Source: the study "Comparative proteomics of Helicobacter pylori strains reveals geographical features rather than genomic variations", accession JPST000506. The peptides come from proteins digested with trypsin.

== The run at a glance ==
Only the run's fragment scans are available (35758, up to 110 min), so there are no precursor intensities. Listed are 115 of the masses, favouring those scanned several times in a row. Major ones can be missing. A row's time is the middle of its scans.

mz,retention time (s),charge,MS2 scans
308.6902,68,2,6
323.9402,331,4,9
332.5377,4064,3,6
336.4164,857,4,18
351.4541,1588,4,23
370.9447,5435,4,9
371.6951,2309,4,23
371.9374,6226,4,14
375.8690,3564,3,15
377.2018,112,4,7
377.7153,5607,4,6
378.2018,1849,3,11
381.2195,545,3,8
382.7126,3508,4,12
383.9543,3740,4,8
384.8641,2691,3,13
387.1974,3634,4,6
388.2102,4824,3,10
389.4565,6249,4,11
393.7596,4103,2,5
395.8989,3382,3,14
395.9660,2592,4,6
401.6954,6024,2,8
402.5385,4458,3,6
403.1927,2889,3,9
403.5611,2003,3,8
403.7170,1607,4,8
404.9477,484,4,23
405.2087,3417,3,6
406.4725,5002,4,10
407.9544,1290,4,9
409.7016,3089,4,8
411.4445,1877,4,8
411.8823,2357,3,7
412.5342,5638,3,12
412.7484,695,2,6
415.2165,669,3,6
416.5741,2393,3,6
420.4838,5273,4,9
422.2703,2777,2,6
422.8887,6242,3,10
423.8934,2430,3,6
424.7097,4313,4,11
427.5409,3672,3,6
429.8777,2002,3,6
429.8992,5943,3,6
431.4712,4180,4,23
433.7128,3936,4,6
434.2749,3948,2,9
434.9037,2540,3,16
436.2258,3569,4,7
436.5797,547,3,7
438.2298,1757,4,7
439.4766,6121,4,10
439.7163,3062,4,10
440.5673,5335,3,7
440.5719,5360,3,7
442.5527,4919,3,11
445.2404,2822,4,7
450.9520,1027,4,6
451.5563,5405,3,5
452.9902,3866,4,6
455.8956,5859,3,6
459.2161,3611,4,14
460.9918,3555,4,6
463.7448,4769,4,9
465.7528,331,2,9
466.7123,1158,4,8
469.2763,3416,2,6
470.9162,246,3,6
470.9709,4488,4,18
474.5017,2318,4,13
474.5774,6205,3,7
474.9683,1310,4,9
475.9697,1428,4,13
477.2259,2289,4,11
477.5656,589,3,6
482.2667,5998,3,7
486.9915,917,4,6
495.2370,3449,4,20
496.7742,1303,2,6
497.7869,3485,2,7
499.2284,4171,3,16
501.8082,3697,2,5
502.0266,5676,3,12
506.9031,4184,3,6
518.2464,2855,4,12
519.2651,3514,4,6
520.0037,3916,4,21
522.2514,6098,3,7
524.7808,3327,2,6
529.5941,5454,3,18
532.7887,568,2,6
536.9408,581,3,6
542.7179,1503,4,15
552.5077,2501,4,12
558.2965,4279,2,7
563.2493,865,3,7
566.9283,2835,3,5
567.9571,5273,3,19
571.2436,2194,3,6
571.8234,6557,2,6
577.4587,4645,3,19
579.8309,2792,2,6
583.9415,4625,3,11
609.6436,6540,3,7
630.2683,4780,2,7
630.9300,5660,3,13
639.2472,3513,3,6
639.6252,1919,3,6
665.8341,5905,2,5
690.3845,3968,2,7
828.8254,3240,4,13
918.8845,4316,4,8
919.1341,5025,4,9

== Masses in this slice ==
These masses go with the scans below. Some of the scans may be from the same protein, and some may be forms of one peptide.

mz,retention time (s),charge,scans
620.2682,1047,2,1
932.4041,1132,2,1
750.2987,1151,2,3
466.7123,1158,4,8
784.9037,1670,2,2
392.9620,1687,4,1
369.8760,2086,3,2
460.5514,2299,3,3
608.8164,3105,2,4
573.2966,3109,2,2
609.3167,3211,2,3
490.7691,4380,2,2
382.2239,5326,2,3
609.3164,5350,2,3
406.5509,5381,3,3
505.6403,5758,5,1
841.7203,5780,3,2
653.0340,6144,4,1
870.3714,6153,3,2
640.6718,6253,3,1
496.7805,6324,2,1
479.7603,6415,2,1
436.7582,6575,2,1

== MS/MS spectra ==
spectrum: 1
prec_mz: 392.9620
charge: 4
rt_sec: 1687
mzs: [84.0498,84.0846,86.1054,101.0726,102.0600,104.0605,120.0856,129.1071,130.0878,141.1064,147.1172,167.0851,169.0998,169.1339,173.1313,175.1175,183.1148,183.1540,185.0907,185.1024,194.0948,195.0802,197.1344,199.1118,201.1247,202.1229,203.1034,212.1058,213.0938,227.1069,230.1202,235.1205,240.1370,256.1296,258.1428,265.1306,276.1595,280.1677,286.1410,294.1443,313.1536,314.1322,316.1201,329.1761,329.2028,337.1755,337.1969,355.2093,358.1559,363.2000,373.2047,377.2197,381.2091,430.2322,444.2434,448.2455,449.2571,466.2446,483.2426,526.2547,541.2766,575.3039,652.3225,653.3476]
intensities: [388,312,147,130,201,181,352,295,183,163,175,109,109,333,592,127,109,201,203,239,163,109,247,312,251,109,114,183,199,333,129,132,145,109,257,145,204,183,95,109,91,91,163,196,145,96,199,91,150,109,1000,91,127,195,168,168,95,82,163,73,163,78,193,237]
Possible sequences:
1. TVQTAPVTTEPAPEK	90%
Protein: Outer membrane protein Omp18 (HK440_06255, A0A2T6R3Y4)
Peak annotations: y(3)+ 373.2047, a(2)+ 173.1313, y(2)-H2O+ 258.1428, b(2)+ 201.1247, y(2)+ 276.1595, b(3)+ 329.1761, b(4)+ 430.2322, y(6)-H2O+ 652.3225, y(1)-NH3+ 130.0878, y(4)+ 444.2434, b(2)-H2O+ 183.1148

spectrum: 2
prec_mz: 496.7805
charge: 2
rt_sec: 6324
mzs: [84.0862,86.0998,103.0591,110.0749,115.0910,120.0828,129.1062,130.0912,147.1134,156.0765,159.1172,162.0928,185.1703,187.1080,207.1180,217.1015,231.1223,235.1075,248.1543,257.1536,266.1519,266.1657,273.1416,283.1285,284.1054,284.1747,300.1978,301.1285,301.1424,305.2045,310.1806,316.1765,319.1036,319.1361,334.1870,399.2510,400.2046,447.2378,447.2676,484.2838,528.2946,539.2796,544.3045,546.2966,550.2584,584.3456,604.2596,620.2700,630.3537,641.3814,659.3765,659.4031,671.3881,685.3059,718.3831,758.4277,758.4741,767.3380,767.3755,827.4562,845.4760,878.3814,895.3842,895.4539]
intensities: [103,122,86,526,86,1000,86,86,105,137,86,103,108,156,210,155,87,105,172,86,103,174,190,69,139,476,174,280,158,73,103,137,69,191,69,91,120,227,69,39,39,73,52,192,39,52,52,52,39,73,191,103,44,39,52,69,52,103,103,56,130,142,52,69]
Possible sequences:
1. FSVLVYHK	99%
Protein: Uncharacterized RNA pseudouridine synthase HP_1459 (HP_1459, P55986) (or a close relative)
Peak annotations: F immonium 120.0828, y(2)+ 284.1747, y(3)+ 447.2378, y(4)+ 546.2966, y(5)+ 659.3765, y(7)+ 845.4760, b(2)+ 235.1075, y(1)+ 147.1134, b(4)+ 447.2676, y(4)-H2O+ 528.2946

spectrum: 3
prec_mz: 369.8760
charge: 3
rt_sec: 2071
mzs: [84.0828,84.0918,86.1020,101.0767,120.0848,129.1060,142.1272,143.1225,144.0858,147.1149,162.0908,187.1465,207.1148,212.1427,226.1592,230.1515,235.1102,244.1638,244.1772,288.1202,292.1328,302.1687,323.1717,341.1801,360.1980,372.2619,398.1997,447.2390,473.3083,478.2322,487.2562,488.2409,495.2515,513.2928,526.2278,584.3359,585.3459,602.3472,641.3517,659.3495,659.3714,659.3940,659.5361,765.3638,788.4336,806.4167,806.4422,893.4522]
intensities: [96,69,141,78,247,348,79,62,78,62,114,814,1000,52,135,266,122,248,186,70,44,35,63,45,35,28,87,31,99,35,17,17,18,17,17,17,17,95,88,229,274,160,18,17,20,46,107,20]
Possible sequences:
1. TISFGETKPK	99%
Protein: Outer membrane protein Omp18 (HK440_06255, A0A2T6R3Y4)
Peak annotations: a(2)+ 187.1465, y(6)+ 659.3714, y(2)+ 244.1638, y(7)+ 806.4422, y(4)+ 473.3083, y(5)+ 602.3472, y(6)-H2O+ 641.3517, internal-GET 288.1202, y(1)+ 147.1149, b(3)+ 302.1687, y(8)++ 447.2390, y(3)+ 372.2619, y(7)-H2O+ 788.4336, b(5)-H2O+ 488.2409, y(5)-H2O+ 584.3359

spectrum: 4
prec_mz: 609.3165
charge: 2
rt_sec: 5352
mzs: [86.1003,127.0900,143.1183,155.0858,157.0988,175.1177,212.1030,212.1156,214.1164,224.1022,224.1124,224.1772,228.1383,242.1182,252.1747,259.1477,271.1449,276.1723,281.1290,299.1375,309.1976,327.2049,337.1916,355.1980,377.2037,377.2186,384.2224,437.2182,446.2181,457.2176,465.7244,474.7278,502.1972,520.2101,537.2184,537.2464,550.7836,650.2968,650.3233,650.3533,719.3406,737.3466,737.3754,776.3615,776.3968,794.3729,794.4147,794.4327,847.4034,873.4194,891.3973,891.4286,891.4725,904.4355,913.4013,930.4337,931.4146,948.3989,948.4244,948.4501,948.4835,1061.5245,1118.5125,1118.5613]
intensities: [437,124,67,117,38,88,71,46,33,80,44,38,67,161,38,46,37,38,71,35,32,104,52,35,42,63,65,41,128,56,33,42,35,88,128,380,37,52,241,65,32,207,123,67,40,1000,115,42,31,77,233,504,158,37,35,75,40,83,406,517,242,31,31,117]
Possible sequences:
1. VGIGPGSIC(cam)TTR	99%
Protein: Inosine-5'-monophosphate dehydrogenase (guaB, P56088)
Peak annotations: y(7)+ 794.3729, y(9)+ 948.4501, y(8)+ 891.4286, y(4)+ 537.2464, y(5)+ 650.3233, y(8)++ 446.2181, y(6)+ 737.3754, y(11)+ 1118.5613, b(4)+ 327.2049, y(1)+ 175.1177, y(4)-NH3+ 520.2101, y(8)-H2O+ 873.4194, y(9)-H2O+ 930.4337, internal-GPG 212.1030, y(7)-H2O+ 776.3615, y(3)+ 377.2186, y(9)++ 474.7278, y(8)-H2O++ 437.2182, y(9)-NH3+ 931.4146, b(2)+ 157.0988, b(3)-H2O+ 252.1747, y(11)-H2O++ 550.7836, internal-PGSI 355.1980, y(9)-H2O++ 465.7244, y(6)-H2O+ 719.3406, b(4)-H2O+ 309.1976, y(10)+ 1061.5245

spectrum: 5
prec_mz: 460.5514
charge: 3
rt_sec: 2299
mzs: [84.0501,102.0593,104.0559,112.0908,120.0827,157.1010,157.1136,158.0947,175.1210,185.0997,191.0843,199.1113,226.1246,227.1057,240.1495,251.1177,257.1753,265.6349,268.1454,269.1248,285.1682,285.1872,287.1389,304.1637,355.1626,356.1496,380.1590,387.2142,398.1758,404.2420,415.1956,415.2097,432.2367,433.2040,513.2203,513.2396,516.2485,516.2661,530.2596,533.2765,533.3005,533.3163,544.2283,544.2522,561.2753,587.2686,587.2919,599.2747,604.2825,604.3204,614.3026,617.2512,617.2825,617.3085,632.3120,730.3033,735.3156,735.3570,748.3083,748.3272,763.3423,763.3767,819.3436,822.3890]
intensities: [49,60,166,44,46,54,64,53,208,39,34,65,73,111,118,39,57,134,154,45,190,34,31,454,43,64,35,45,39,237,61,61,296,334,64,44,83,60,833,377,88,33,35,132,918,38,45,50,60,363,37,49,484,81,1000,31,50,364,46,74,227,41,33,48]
Possible sequences:
1. RQFEAMSPEER	99%
Protein: OorB subunit of 2-oxoglutarate:acceptor oxidoreductase (oorB, O68229)
Peak annotations: b(5)+ 632.3120, b(4)+ 561.2753, y(4)+ 530.2596, y(5)+ 617.2825, y(2)+ 304.1637, a(6)+ 735.3570, a(5)+ 604.3204, y(3)+ 433.2040, b(3)+ 432.2367, a(3)+ 404.2420, b(6)+ 763.3423, y(1)+ 175.1210, b(2)+ 285.1682, b(2)-NH3+ 268.1454, y(4)++ 265.6349, b(4)-NH3+ 544.2522, y(6)+ 748.3272, y(3)-H2O+ 415.1956, b(3)-NH3+ 415.2097, a(2)+ 257.1753, y(1)-NH3+ 158.0947, y(5)-H2O+ 599.2747, F immonium 120.0827, y(4)-NH3+ 513.2396, b(5)-H2O+ 614.3026, y(2)-NH3+ 287.1389

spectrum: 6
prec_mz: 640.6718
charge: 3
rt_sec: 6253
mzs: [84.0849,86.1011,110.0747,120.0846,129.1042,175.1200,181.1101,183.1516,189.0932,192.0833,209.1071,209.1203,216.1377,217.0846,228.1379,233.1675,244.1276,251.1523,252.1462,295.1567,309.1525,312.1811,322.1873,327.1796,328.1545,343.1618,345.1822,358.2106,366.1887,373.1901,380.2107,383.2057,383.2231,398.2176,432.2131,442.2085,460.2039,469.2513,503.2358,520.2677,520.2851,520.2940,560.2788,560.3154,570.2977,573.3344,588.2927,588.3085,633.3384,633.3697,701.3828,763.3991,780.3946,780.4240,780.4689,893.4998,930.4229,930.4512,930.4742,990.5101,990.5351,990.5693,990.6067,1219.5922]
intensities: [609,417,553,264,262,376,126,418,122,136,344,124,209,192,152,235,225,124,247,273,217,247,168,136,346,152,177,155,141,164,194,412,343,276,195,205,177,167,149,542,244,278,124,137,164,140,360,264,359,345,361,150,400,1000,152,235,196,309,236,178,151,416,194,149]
Possible sequences:
1. KSESGVINDPIFIHAHR	99%
Protein: Inosine-5'-monophosphate dehydrogenase (guaB, P56088)
Peak annotations: y(6)+ 780.4240, H immonium 110.0747, y(4)+ 520.2677, y(8)+ 990.5693, y(1)+ 175.1200, b(7)+ 701.3828, b(6)+ 588.2927, b(3)-NH3+ 328.1545, y(5)+ 633.3697, y(3)+ 383.2231, b(9)+ 930.4512, y(2)-NH3+ 295.1567, y(2)+ 312.1811, y(7)+ 893.4998, b(2)+ 216.1377, b(4)+ 432.2131, b(3)+ 345.1822, internal-IHA 322.1873, b(6)-H2O+ 570.2977, internal-IND 343.1618, y(6)-NH3+ 763.3991, y(3)-NH3+ 366.1887

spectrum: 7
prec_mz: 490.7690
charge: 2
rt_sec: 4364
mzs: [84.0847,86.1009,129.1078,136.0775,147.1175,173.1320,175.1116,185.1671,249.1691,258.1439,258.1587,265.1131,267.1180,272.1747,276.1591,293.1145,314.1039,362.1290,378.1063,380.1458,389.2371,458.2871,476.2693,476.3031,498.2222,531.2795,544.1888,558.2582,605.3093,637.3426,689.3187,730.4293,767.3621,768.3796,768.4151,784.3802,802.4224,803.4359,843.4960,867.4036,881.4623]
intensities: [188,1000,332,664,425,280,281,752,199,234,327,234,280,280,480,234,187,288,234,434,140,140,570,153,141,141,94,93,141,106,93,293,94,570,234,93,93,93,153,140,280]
Possible sequences:
1. VIYESLEK	99%
Protein: Uncharacterized RNA pseudouridine synthase HP_1459 (HP_1459, P55986) (or a close relative)
Peak annotations: a(2)+ 185.1671, Y immonium 136.0775, y(4)+ 476.2693, y(6)+ 768.3796, y(2)+ 276.1591, internal-YES 380.1458, y(7)+ 881.4623, y(2)-H2O+ 258.1439, y(5)+ 605.3093, y(3)+ 389.2371

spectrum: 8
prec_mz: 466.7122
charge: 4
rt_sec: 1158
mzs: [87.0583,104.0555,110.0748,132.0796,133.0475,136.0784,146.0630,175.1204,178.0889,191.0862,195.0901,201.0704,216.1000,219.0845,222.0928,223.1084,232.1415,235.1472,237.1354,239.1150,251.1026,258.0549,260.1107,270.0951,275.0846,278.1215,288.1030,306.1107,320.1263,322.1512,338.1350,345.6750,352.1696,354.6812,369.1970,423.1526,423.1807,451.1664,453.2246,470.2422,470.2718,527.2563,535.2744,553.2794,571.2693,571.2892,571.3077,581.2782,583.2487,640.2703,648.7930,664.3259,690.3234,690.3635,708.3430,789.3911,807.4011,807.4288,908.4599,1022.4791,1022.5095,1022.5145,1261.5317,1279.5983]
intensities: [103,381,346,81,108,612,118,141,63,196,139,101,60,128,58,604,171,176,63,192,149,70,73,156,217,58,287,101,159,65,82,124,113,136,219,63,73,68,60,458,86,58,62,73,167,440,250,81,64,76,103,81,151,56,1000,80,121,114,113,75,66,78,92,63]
Possible sequences:
1. MSSYVNC(cam)NTVHTTHGR	99%
Protein: OorB subunit of 2-oxoglutarate:acceptor oxidoreductase (oorB, O68229)
Peak annotations: y(6)+ 708.3430, Y immonium 136.0784, internal-SY-CO 223.1084, y(4)+ 470.2422, y(5)+ 571.2892, M immonium 104.0555, b(3)-H2O+ 288.1030, y(3)+ 369.1970, a(2)+ 191.0862, internal-HT 239.1150, y(2)+ 232.1415, internal-SY 251.1026, y(1)+ 175.1204, y(6)++ 354.6812, y(6)-H2O++ 345.6750, y(7)+ 807.4288, y(8)+ 908.4599, y(3)-NH3+ 352.1696, y(11)++ 648.7930, b(2)-H2O+ 201.0704, b(3)+ 306.1107, internal-SSY 338.1350, y(9)+ 1022.5145, y(5)-H2O+ 553.2794, b(4)-H2O+ 451.1664, internal-VH 237.1354, y(4)-NH3+ 453.2246, a(3)+ 278.1215

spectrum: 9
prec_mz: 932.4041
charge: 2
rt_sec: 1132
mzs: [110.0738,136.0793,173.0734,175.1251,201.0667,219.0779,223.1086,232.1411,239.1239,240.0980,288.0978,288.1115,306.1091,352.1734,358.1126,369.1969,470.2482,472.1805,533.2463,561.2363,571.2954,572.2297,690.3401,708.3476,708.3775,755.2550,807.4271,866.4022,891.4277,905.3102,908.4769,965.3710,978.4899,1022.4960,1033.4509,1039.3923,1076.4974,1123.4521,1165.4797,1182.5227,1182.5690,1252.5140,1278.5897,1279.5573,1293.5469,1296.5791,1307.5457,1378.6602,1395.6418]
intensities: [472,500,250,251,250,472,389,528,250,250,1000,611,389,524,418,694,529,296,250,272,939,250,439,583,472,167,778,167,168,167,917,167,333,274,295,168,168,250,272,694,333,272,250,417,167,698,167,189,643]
Same neutral mass as scan 8, at another charge and at about the same time. Shared peaks include that scan's y(2)+, y(3)+, y(4)+, y(5)+, y(6)+, y(7)+, y(8)+ and y(9)+.
Possible sequences:
1. MSSYVNC(cam)NTVHTTHGR	99%
Protein: OorB subunit of 2-oxoglutarate:acceptor oxidoreductase (oorB, O68229)
Peak annotations: b(3)-H2O+ 288.0978, y(5)+ 571.2954, y(8)+ 908.4769, y(7)+ 807.4271, y(11)+ 1296.5791, y(3)+ 369.1969, y(10)+ 1182.5227, y(12)+ 1395.6418, y(6)+ 708.3476, y(4)+ 470.2482, y(2)+ 232.1411, y(3)-NH3+ 352.1734, H immonium 110.0738, b(2)+ 219.0779, y(6)-H2O+ 690.3401, y(11)-NH3+ 1279.5573, b(3)+ 306.1091, y(9)+ 1022.4960, b(2)-H2O+ 201.0667, y(11)-H2O+ 1278.5897, y(8)-NH3+ 891.4277, b(9)-H2O+ 1039.3923, b(11)+ 1293.5469

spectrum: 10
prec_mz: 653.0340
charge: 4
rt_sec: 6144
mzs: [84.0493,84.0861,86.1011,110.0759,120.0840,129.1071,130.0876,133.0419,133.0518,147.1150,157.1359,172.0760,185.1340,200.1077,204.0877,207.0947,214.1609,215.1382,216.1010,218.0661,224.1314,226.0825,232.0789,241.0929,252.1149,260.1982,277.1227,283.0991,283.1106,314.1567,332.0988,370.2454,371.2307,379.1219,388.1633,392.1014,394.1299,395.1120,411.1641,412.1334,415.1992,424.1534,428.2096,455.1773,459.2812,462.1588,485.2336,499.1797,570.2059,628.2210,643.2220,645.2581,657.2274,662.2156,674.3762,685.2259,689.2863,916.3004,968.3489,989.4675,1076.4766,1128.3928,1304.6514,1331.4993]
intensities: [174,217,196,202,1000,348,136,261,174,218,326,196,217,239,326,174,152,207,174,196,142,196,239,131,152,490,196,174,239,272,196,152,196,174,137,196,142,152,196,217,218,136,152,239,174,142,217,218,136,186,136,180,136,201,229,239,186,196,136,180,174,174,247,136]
Possible sequences:
1. ALENGC(cam)FVC(cam)AC(cam)NHSGEETNAQLK	90%
Protein: Carbon-nitrogen hydrolase family protein (EC574_00595, A0A438ZPH8)
Peak annotations: y(2)+ 260.1982, a(2)+ 157.1359, C(cam) immonium 133.0419, y(6)+ 674.3762, y(1)+ 147.1150, b(5)+ 485.2336, y(3)-NH3+ 371.2307, b(6)+ 645.2581, y(9)+ 989.4675, y(4)+ 459.2812, y(3)-H2O+ 370.2454, b(4)+ 428.2096, y(1)-NH3+ 130.0876, b(17)++ 968.3489

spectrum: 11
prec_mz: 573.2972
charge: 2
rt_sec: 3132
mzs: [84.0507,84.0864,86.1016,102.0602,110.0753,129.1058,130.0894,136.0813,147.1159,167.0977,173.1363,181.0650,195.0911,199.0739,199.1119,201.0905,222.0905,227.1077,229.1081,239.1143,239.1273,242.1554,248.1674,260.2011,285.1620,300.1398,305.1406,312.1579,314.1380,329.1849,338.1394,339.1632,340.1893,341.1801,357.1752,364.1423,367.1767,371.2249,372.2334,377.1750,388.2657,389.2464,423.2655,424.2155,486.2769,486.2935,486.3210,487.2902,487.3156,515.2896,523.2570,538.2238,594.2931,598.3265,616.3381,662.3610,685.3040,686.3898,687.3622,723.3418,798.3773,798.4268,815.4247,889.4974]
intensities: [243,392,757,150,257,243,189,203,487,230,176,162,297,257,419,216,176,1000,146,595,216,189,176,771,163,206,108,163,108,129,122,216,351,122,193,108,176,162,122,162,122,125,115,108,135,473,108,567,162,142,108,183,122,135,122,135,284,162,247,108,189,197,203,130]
Possible sequences:
1. THQGVAEYLK	75%
Protein: Alkyl hydroperoxide reductase C (ahpC, P21762), if the peptide is right
Peak annotations: y(2)+ 260.2011, b(2)+ 239.1143, b(3)+ 367.1767, b(6)+ 594.2931, y(3)+ 423.2655, b(5)+ 523.2570, b(7)+ 723.3418

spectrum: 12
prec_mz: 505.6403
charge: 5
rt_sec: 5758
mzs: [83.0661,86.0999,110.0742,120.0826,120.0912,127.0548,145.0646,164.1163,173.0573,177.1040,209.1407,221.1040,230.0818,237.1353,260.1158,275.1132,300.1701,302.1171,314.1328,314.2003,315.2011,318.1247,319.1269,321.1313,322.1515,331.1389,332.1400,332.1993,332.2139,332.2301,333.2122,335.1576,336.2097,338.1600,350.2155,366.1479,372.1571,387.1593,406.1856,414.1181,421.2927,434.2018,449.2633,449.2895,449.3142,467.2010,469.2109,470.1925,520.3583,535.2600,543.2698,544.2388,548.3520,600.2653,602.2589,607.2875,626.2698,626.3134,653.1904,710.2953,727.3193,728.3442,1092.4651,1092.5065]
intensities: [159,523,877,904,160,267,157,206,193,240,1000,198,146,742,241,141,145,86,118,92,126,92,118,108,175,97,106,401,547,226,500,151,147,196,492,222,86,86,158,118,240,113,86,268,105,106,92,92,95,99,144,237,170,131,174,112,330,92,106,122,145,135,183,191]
Possible sequences: no confident match

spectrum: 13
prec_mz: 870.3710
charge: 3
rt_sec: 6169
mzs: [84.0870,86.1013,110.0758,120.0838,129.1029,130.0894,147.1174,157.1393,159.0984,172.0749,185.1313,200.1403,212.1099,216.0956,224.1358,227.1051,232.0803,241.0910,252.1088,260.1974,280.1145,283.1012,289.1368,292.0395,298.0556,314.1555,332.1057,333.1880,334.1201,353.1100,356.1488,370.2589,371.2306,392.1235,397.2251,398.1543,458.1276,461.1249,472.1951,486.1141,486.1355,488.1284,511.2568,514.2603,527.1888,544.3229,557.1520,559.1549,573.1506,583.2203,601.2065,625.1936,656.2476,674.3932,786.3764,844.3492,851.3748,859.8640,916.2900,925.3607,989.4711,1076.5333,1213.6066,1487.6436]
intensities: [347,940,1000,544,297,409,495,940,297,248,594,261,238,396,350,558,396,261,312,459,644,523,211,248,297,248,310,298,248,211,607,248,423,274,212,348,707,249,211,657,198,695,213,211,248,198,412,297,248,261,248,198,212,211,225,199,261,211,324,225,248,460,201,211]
Possible sequences:
1. ALENGC(cam)FVC(cam)AC(cam)NHSGEETNAQLK	90%
Protein: Carbon-nitrogen hydrolase family protein (EC574_00595, A0A438ZPH8)
Peak annotations: b(2)+ 185.1313, y(10)+ 1076.5333, y(2)+ 260.1974, y(3)-NH3+ 371.2306, y(1)-H2O+ 129.1029, y(9)+ 989.4711, y(6)+ 674.3932, y(15)++ 859.8640, y(13)+ 1487.6436

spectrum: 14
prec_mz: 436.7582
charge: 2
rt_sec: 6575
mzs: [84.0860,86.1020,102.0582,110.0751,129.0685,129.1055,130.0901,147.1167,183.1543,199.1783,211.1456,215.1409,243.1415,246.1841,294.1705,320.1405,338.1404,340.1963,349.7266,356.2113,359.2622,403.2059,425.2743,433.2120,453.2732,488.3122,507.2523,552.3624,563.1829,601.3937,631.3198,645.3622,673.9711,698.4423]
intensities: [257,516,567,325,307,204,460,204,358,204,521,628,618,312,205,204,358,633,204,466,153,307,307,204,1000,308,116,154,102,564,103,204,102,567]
Possible sequences:
1. SSPLELVK	99%
Protein: Ribosomal RNA large subunit methyltransferase H (rlmH, O25603)
Peak annotations: y(6)+ 698.4423, y(5)+ 601.3937, y(2)+ 246.1841, y(4)+ 488.3122, y(6)++ 349.7266, y(3)+ 359.2622

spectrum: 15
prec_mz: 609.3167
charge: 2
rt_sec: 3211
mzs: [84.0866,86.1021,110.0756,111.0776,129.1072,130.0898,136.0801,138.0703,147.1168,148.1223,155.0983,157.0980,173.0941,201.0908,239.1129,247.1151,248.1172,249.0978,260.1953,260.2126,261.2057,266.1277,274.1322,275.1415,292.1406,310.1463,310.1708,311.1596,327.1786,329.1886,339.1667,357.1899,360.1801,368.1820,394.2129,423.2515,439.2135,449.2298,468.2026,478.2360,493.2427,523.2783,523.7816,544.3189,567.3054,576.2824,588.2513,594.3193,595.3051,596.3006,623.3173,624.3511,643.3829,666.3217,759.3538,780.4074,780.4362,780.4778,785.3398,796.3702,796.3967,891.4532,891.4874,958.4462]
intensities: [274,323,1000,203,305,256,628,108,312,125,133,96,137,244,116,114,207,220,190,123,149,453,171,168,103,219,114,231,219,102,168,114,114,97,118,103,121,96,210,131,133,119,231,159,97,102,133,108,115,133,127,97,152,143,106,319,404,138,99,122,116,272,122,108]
Possible sequences: unassigned

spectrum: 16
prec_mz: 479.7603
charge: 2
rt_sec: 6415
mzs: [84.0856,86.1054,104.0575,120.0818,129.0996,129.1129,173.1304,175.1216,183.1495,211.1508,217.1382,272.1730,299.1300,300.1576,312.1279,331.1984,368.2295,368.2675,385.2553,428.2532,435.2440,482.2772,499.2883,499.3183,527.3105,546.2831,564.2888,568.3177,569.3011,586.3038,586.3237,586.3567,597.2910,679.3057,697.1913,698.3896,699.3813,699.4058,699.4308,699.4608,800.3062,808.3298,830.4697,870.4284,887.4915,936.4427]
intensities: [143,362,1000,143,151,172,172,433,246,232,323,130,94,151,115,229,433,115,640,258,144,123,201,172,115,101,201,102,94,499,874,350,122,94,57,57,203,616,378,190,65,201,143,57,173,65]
Possible sequences:
1. AGMLSNPLR	99%
Protein: Holliday junction branch migration complex subunit RuvB (ruvB, Q9ZM57)
Peak annotations: y(5)+ 586.3237, y(3)+ 385.2553, y(6)+ 699.4058, y(1)+ 175.1216, y(3)-NH3+ 368.2295, y(8)+ 887.4915, R immonium 129.1129, y(8)-H2O++ 435.2440, y(7)+ 830.4697, y(4)-NH3+ 482.2772, y(5)-H2O+ 568.3177, y(5)-NH3+ 569.3011

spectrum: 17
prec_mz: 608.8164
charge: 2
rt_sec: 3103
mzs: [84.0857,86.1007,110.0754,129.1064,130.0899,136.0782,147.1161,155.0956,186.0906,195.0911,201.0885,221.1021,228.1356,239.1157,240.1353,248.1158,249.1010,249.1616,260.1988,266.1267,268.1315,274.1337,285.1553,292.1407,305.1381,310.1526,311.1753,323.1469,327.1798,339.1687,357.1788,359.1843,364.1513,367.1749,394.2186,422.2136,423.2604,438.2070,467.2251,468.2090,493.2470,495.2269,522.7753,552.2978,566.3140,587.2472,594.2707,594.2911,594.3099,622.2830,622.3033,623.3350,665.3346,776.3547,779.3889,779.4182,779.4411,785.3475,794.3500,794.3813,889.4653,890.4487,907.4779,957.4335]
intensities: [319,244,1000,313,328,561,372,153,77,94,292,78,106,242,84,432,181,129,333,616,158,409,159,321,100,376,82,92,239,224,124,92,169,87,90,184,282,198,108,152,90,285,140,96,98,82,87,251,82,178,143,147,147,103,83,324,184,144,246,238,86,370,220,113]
Possible sequences:
1. ATHQGVAEYLK	99%
Protein: Alkyl hydroperoxide reductase C (ahpC, P21762)
Peak annotations: Y immonium 136.0782, b(5)++ 248.1158, b(3)+ 310.1526, y(8)-NH3+ 890.4487, y(2)+ 260.1988, b(3)-H2O+ 292.1407, b(5)+ 495.2269, y(3)+ 423.2604, b(6)+ 594.2911, b(5)-H2O++ 239.1157, b(8)+ 794.3813, y(8)+ 907.4779, b(4)+ 438.2070, y(7)+ 779.4411, internal-HQGV 422.2136, internal-AEY 364.1513, internal-QGV 285.1553, y(5)+ 623.3350, b(7)+ 665.3346, y(9)++ 522.7753, b(9)+ 957.4335, b(8)-H2O+ 776.3547, y(4)+ 552.2978, internal-HQG 323.1469, y(8)-H2O+ 889.4653

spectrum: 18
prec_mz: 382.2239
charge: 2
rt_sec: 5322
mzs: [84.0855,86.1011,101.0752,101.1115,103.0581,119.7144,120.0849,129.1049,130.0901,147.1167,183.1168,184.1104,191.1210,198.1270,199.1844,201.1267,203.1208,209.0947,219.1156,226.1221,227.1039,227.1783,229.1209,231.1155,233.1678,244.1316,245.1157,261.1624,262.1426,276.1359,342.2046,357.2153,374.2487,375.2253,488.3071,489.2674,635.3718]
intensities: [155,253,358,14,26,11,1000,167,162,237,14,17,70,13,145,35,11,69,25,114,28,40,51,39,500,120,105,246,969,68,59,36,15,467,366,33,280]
Possible sequences:
1. GAFLIDK	98%
Protein: Alkyl hydroperoxide reductase C (ahpC, P21762)
Peak annotations: y(2)+ 262.1426, y(3)+ 375.2253, y(4)+ 488.3071, y(5)+ 635.3718, y(2)-H2O+ 244.1316, y(2)-NH3+ 245.1157, b(3)+ 276.1359, internal-LID 342.2046, y(3)-H2O+ 357.2153

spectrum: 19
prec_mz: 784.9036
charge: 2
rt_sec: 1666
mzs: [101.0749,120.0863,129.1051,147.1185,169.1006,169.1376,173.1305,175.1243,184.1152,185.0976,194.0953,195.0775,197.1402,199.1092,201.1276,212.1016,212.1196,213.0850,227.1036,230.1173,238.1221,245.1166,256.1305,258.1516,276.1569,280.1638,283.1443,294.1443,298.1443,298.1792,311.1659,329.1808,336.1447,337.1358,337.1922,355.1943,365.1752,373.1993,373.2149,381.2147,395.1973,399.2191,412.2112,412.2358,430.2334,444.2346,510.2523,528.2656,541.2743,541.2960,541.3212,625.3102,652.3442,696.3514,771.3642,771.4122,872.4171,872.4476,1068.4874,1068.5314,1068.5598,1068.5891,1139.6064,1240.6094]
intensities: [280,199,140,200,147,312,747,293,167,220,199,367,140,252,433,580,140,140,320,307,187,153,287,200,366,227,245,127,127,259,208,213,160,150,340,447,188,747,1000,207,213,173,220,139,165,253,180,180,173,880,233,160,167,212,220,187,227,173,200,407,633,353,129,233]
Same neutral mass as scan 1, in a different charge state and at about the same time. The peaks in common include scan 1's b(2)+, b(3)+, b(4)+, y(2)+ and y(3)+.
Possible sequences:
1. TVQTAPVTTEPAPEK	99%
Protein: Outer membrane protein Omp18 (HK440_06255, A0A2T6R3Y4)
Peak annotations: y(3)+ 373.2149, y(5)+ 541.2960, a(2)+ 173.1305, y(10)+ 1068.5598, y(3)-H2O+ 355.1943, b(2)+ 201.1276, y(2)+ 276.1569, internal-PVT 298.1792, b(4)-H2O+ 412.2112, b(3)+ 329.1808, internal-EPAP 395.1973, b(3)-H2O+ 311.1659, y(2)-H2O+ 258.1516, y(8)+ 872.4476, y(6)-H2O+ 652.3442, b(4)+ 430.2334, y(11)+ 1139.6064, internal-EPA 298.1443

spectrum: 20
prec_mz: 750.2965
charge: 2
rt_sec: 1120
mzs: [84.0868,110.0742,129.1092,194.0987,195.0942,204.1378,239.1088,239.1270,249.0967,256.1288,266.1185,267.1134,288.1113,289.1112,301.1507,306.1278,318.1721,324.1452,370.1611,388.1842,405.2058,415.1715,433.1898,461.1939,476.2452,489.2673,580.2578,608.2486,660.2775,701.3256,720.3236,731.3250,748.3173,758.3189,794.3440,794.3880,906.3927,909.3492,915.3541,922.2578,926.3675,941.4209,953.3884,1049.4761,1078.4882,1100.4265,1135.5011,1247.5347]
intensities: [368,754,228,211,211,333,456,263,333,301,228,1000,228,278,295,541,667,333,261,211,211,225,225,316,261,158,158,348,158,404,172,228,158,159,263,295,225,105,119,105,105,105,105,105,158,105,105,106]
Possible sequences: not identified

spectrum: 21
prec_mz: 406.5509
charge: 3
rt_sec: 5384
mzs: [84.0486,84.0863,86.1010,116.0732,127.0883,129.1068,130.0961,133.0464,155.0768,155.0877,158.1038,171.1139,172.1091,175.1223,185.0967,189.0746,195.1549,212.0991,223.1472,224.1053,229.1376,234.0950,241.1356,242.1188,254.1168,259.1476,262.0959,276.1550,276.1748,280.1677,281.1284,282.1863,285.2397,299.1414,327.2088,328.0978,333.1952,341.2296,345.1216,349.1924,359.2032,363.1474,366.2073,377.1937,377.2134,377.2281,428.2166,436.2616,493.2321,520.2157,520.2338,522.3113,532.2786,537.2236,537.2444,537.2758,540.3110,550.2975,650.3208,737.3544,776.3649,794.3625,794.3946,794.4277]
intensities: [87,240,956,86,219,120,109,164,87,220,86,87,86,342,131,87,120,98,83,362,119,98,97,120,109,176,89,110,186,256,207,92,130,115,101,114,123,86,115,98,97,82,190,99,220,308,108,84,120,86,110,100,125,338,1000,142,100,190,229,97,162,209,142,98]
The same neutral mass as scan 4, at another charge. The peaks in common include scan 4's b(4)+, y(1)+, y(3)+, y(4)+ and y(5)+.
Possible sequences:
1. VGIGPGSIC(cam)TTR	99%
Protein: Inosine-5'-monophosphate dehydrogenase (guaB, P56088)
Peak annotations: y(4)+ 537.2444, y(1)+ 175.1223, y(5)+ 650.3208, y(3)+ 377.2134, b(7)-H2O+ 550.2975, y(7)-H2O+ 776.3649, y(7)+ 794.3946, b(4)+ 327.2088, y(6)+ 737.3544, y(3)-H2O+ 359.2032, y(4)-NH3+ 520.2157

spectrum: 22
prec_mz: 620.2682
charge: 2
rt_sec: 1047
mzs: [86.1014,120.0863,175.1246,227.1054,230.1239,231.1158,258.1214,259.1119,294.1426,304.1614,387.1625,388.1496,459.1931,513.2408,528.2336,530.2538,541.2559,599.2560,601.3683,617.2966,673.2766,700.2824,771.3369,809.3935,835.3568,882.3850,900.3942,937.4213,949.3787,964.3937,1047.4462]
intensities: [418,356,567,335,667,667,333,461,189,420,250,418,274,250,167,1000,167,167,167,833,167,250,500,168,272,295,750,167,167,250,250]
Compared with scan 5, this peptide measures about 140.11 Da lighter. Shared peaks include that scan's y(2)+, y(4)+ and y(5)+.
Possible sequences:
1. QFEAM(ox)SPEER	99%
Protein: OorB subunit of 2-oxoglutarate:acceptor oxidoreductase (oorB, O68229)
Peak annotations: y(4)+ 530.2538, y(5)+ 617.2966, b(2)-NH3+ 259.1119, y(2)+ 304.1614, b(3)-NH3+ 388.1496, b(2)-H2O+ 258.1214, b(4)-NH3+ 459.1931, y(7)+ 835.3568, b(3)-H2O+ 387.1625, y(8)+ 964.3937

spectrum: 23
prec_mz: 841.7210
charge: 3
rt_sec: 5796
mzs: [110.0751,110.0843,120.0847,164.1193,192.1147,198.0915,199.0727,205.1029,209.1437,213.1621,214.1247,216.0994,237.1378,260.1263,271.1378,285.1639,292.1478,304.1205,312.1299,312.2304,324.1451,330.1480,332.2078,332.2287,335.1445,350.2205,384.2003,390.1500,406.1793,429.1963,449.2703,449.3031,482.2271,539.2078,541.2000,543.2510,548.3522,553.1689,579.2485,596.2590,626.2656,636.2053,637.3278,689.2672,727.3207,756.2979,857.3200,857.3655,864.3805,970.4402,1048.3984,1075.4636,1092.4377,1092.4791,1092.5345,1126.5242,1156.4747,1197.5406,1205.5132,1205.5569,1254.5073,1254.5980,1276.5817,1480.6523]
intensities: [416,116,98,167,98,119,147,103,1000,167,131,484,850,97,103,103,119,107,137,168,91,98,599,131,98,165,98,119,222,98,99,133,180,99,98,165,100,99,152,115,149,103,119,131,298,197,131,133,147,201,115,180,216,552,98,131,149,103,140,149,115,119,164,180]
Possible sequences:
1. HVIVVSGDGDGFAIGGNHTM(ox)HAC(cam)R	90%
Protein: OorB subunit of 2-oxoglutarate:acceptor oxidoreductase (oorB, O68229)
Peak annotations: a(2)+ 209.1437, b(2)+ 237.1378, b(3)-H2O+ 332.2078, y(10)-CH4SO+ 1092.4791, y(3)+ 406.1793, b(3)+ 350.2205, y(4)+ 543.2510, y(11)-H2O++ 626.2656, y(10)+ 1156.4747, y(11)-CH4SO+ 1205.5569, b(13)+ 1254.5980, b(5)+ 548.3522, y(2)+ 335.1445

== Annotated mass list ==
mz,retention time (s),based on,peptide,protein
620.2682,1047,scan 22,QFEAM(ox)SPEER,oorB
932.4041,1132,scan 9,MSSYVNC(cam)NTVHTTHGR,oorB
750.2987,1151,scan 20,unknown,-
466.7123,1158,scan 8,MSSYVNC(cam)NTVHTTHGR,oorB
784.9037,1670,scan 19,TVQTAPVTTEPAPEK,Outer membrane protein Omp18 (A0A2T6R3Y4)
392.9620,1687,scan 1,TVQTAPVTTEPAPEK,Outer membrane protein Omp18 (A0A2T6R3Y4)
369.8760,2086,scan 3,TISFGETKPK,Outer membrane protein Omp18 (A0A2T6R3Y4)
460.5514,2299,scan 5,RQFEAMSPEER,oorB
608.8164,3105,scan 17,ATHQGVAEYLK,ahpC
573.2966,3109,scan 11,THQGVAEYLK (uncertain),"ahpC, if the peptide is right"
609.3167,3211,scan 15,unknown,-
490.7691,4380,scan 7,VIYESLEK,HP_1459 (or a close relative)
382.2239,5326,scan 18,GAFLIDK,ahpC
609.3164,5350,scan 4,VGIGPGSIC(cam)TTR,guaB
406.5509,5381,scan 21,VGIGPGSIC(cam)TTR,guaB
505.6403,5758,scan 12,unknown,-
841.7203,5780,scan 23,HVIVVSGDGDGFAIGGNHTM(ox)HAC(cam)R,oorB
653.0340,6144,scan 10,ALENGC(cam)FVC(cam)AC(cam)NHSGEETNAQLK,Carbon-nitrogen hydrolase family protein (A0A438ZPH8)
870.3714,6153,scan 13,ALENGC(cam)FVC(cam)AC(cam)NHSGEETNAQLK,Carbon-nitrogen hydrolase family protein (A0A438ZPH8)
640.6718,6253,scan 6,KSESGVINDPIFIHAHR,guaB
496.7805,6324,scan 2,FSVLVYHK,HP_1459 (or a close relative)
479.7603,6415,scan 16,AGMLSNPLR,ruvB
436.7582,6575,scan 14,SSPLELVK,rlmH

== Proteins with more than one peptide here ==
- Scans 1, 3 and 19: 2 peptides of Outer membrane protein Omp18 (HK440_06255, A0A2T6R3Y4). These scans cover residues 36-50 and 149-158 of its 179 residues.
- Scans 2 and 7: 2 peptides of Uncharacterized RNA pseudouridine synthase HP_1459 (HP_1459, P55986). These scans cover residues 66-73 and 89-96 of its 262 residues. Each could also come from a close relative.
- Scans 4, 6 and 21: 2 peptides of Inosine-5'-monophosphate dehydrogenase (guaB, P56088). These scans cover residues 87-103 and 292-303 of its 481 residues.
- Scans 5, 8, 9, 22 and 23: 4 peptides of OorB subunit of 2-oxoglutarate:acceptor oxidoreductase (oorB, O68229). These scans cover residues 57-72, 88-111 and 231-241 of its 274 residues.
- Scans 17 and 18: 2 peptides of Alkyl hydroperoxide reductase C (ahpC, P21762). These scans cover residues 125-131 and 182-192 of its 198 residues. Scan 11 may belong here too.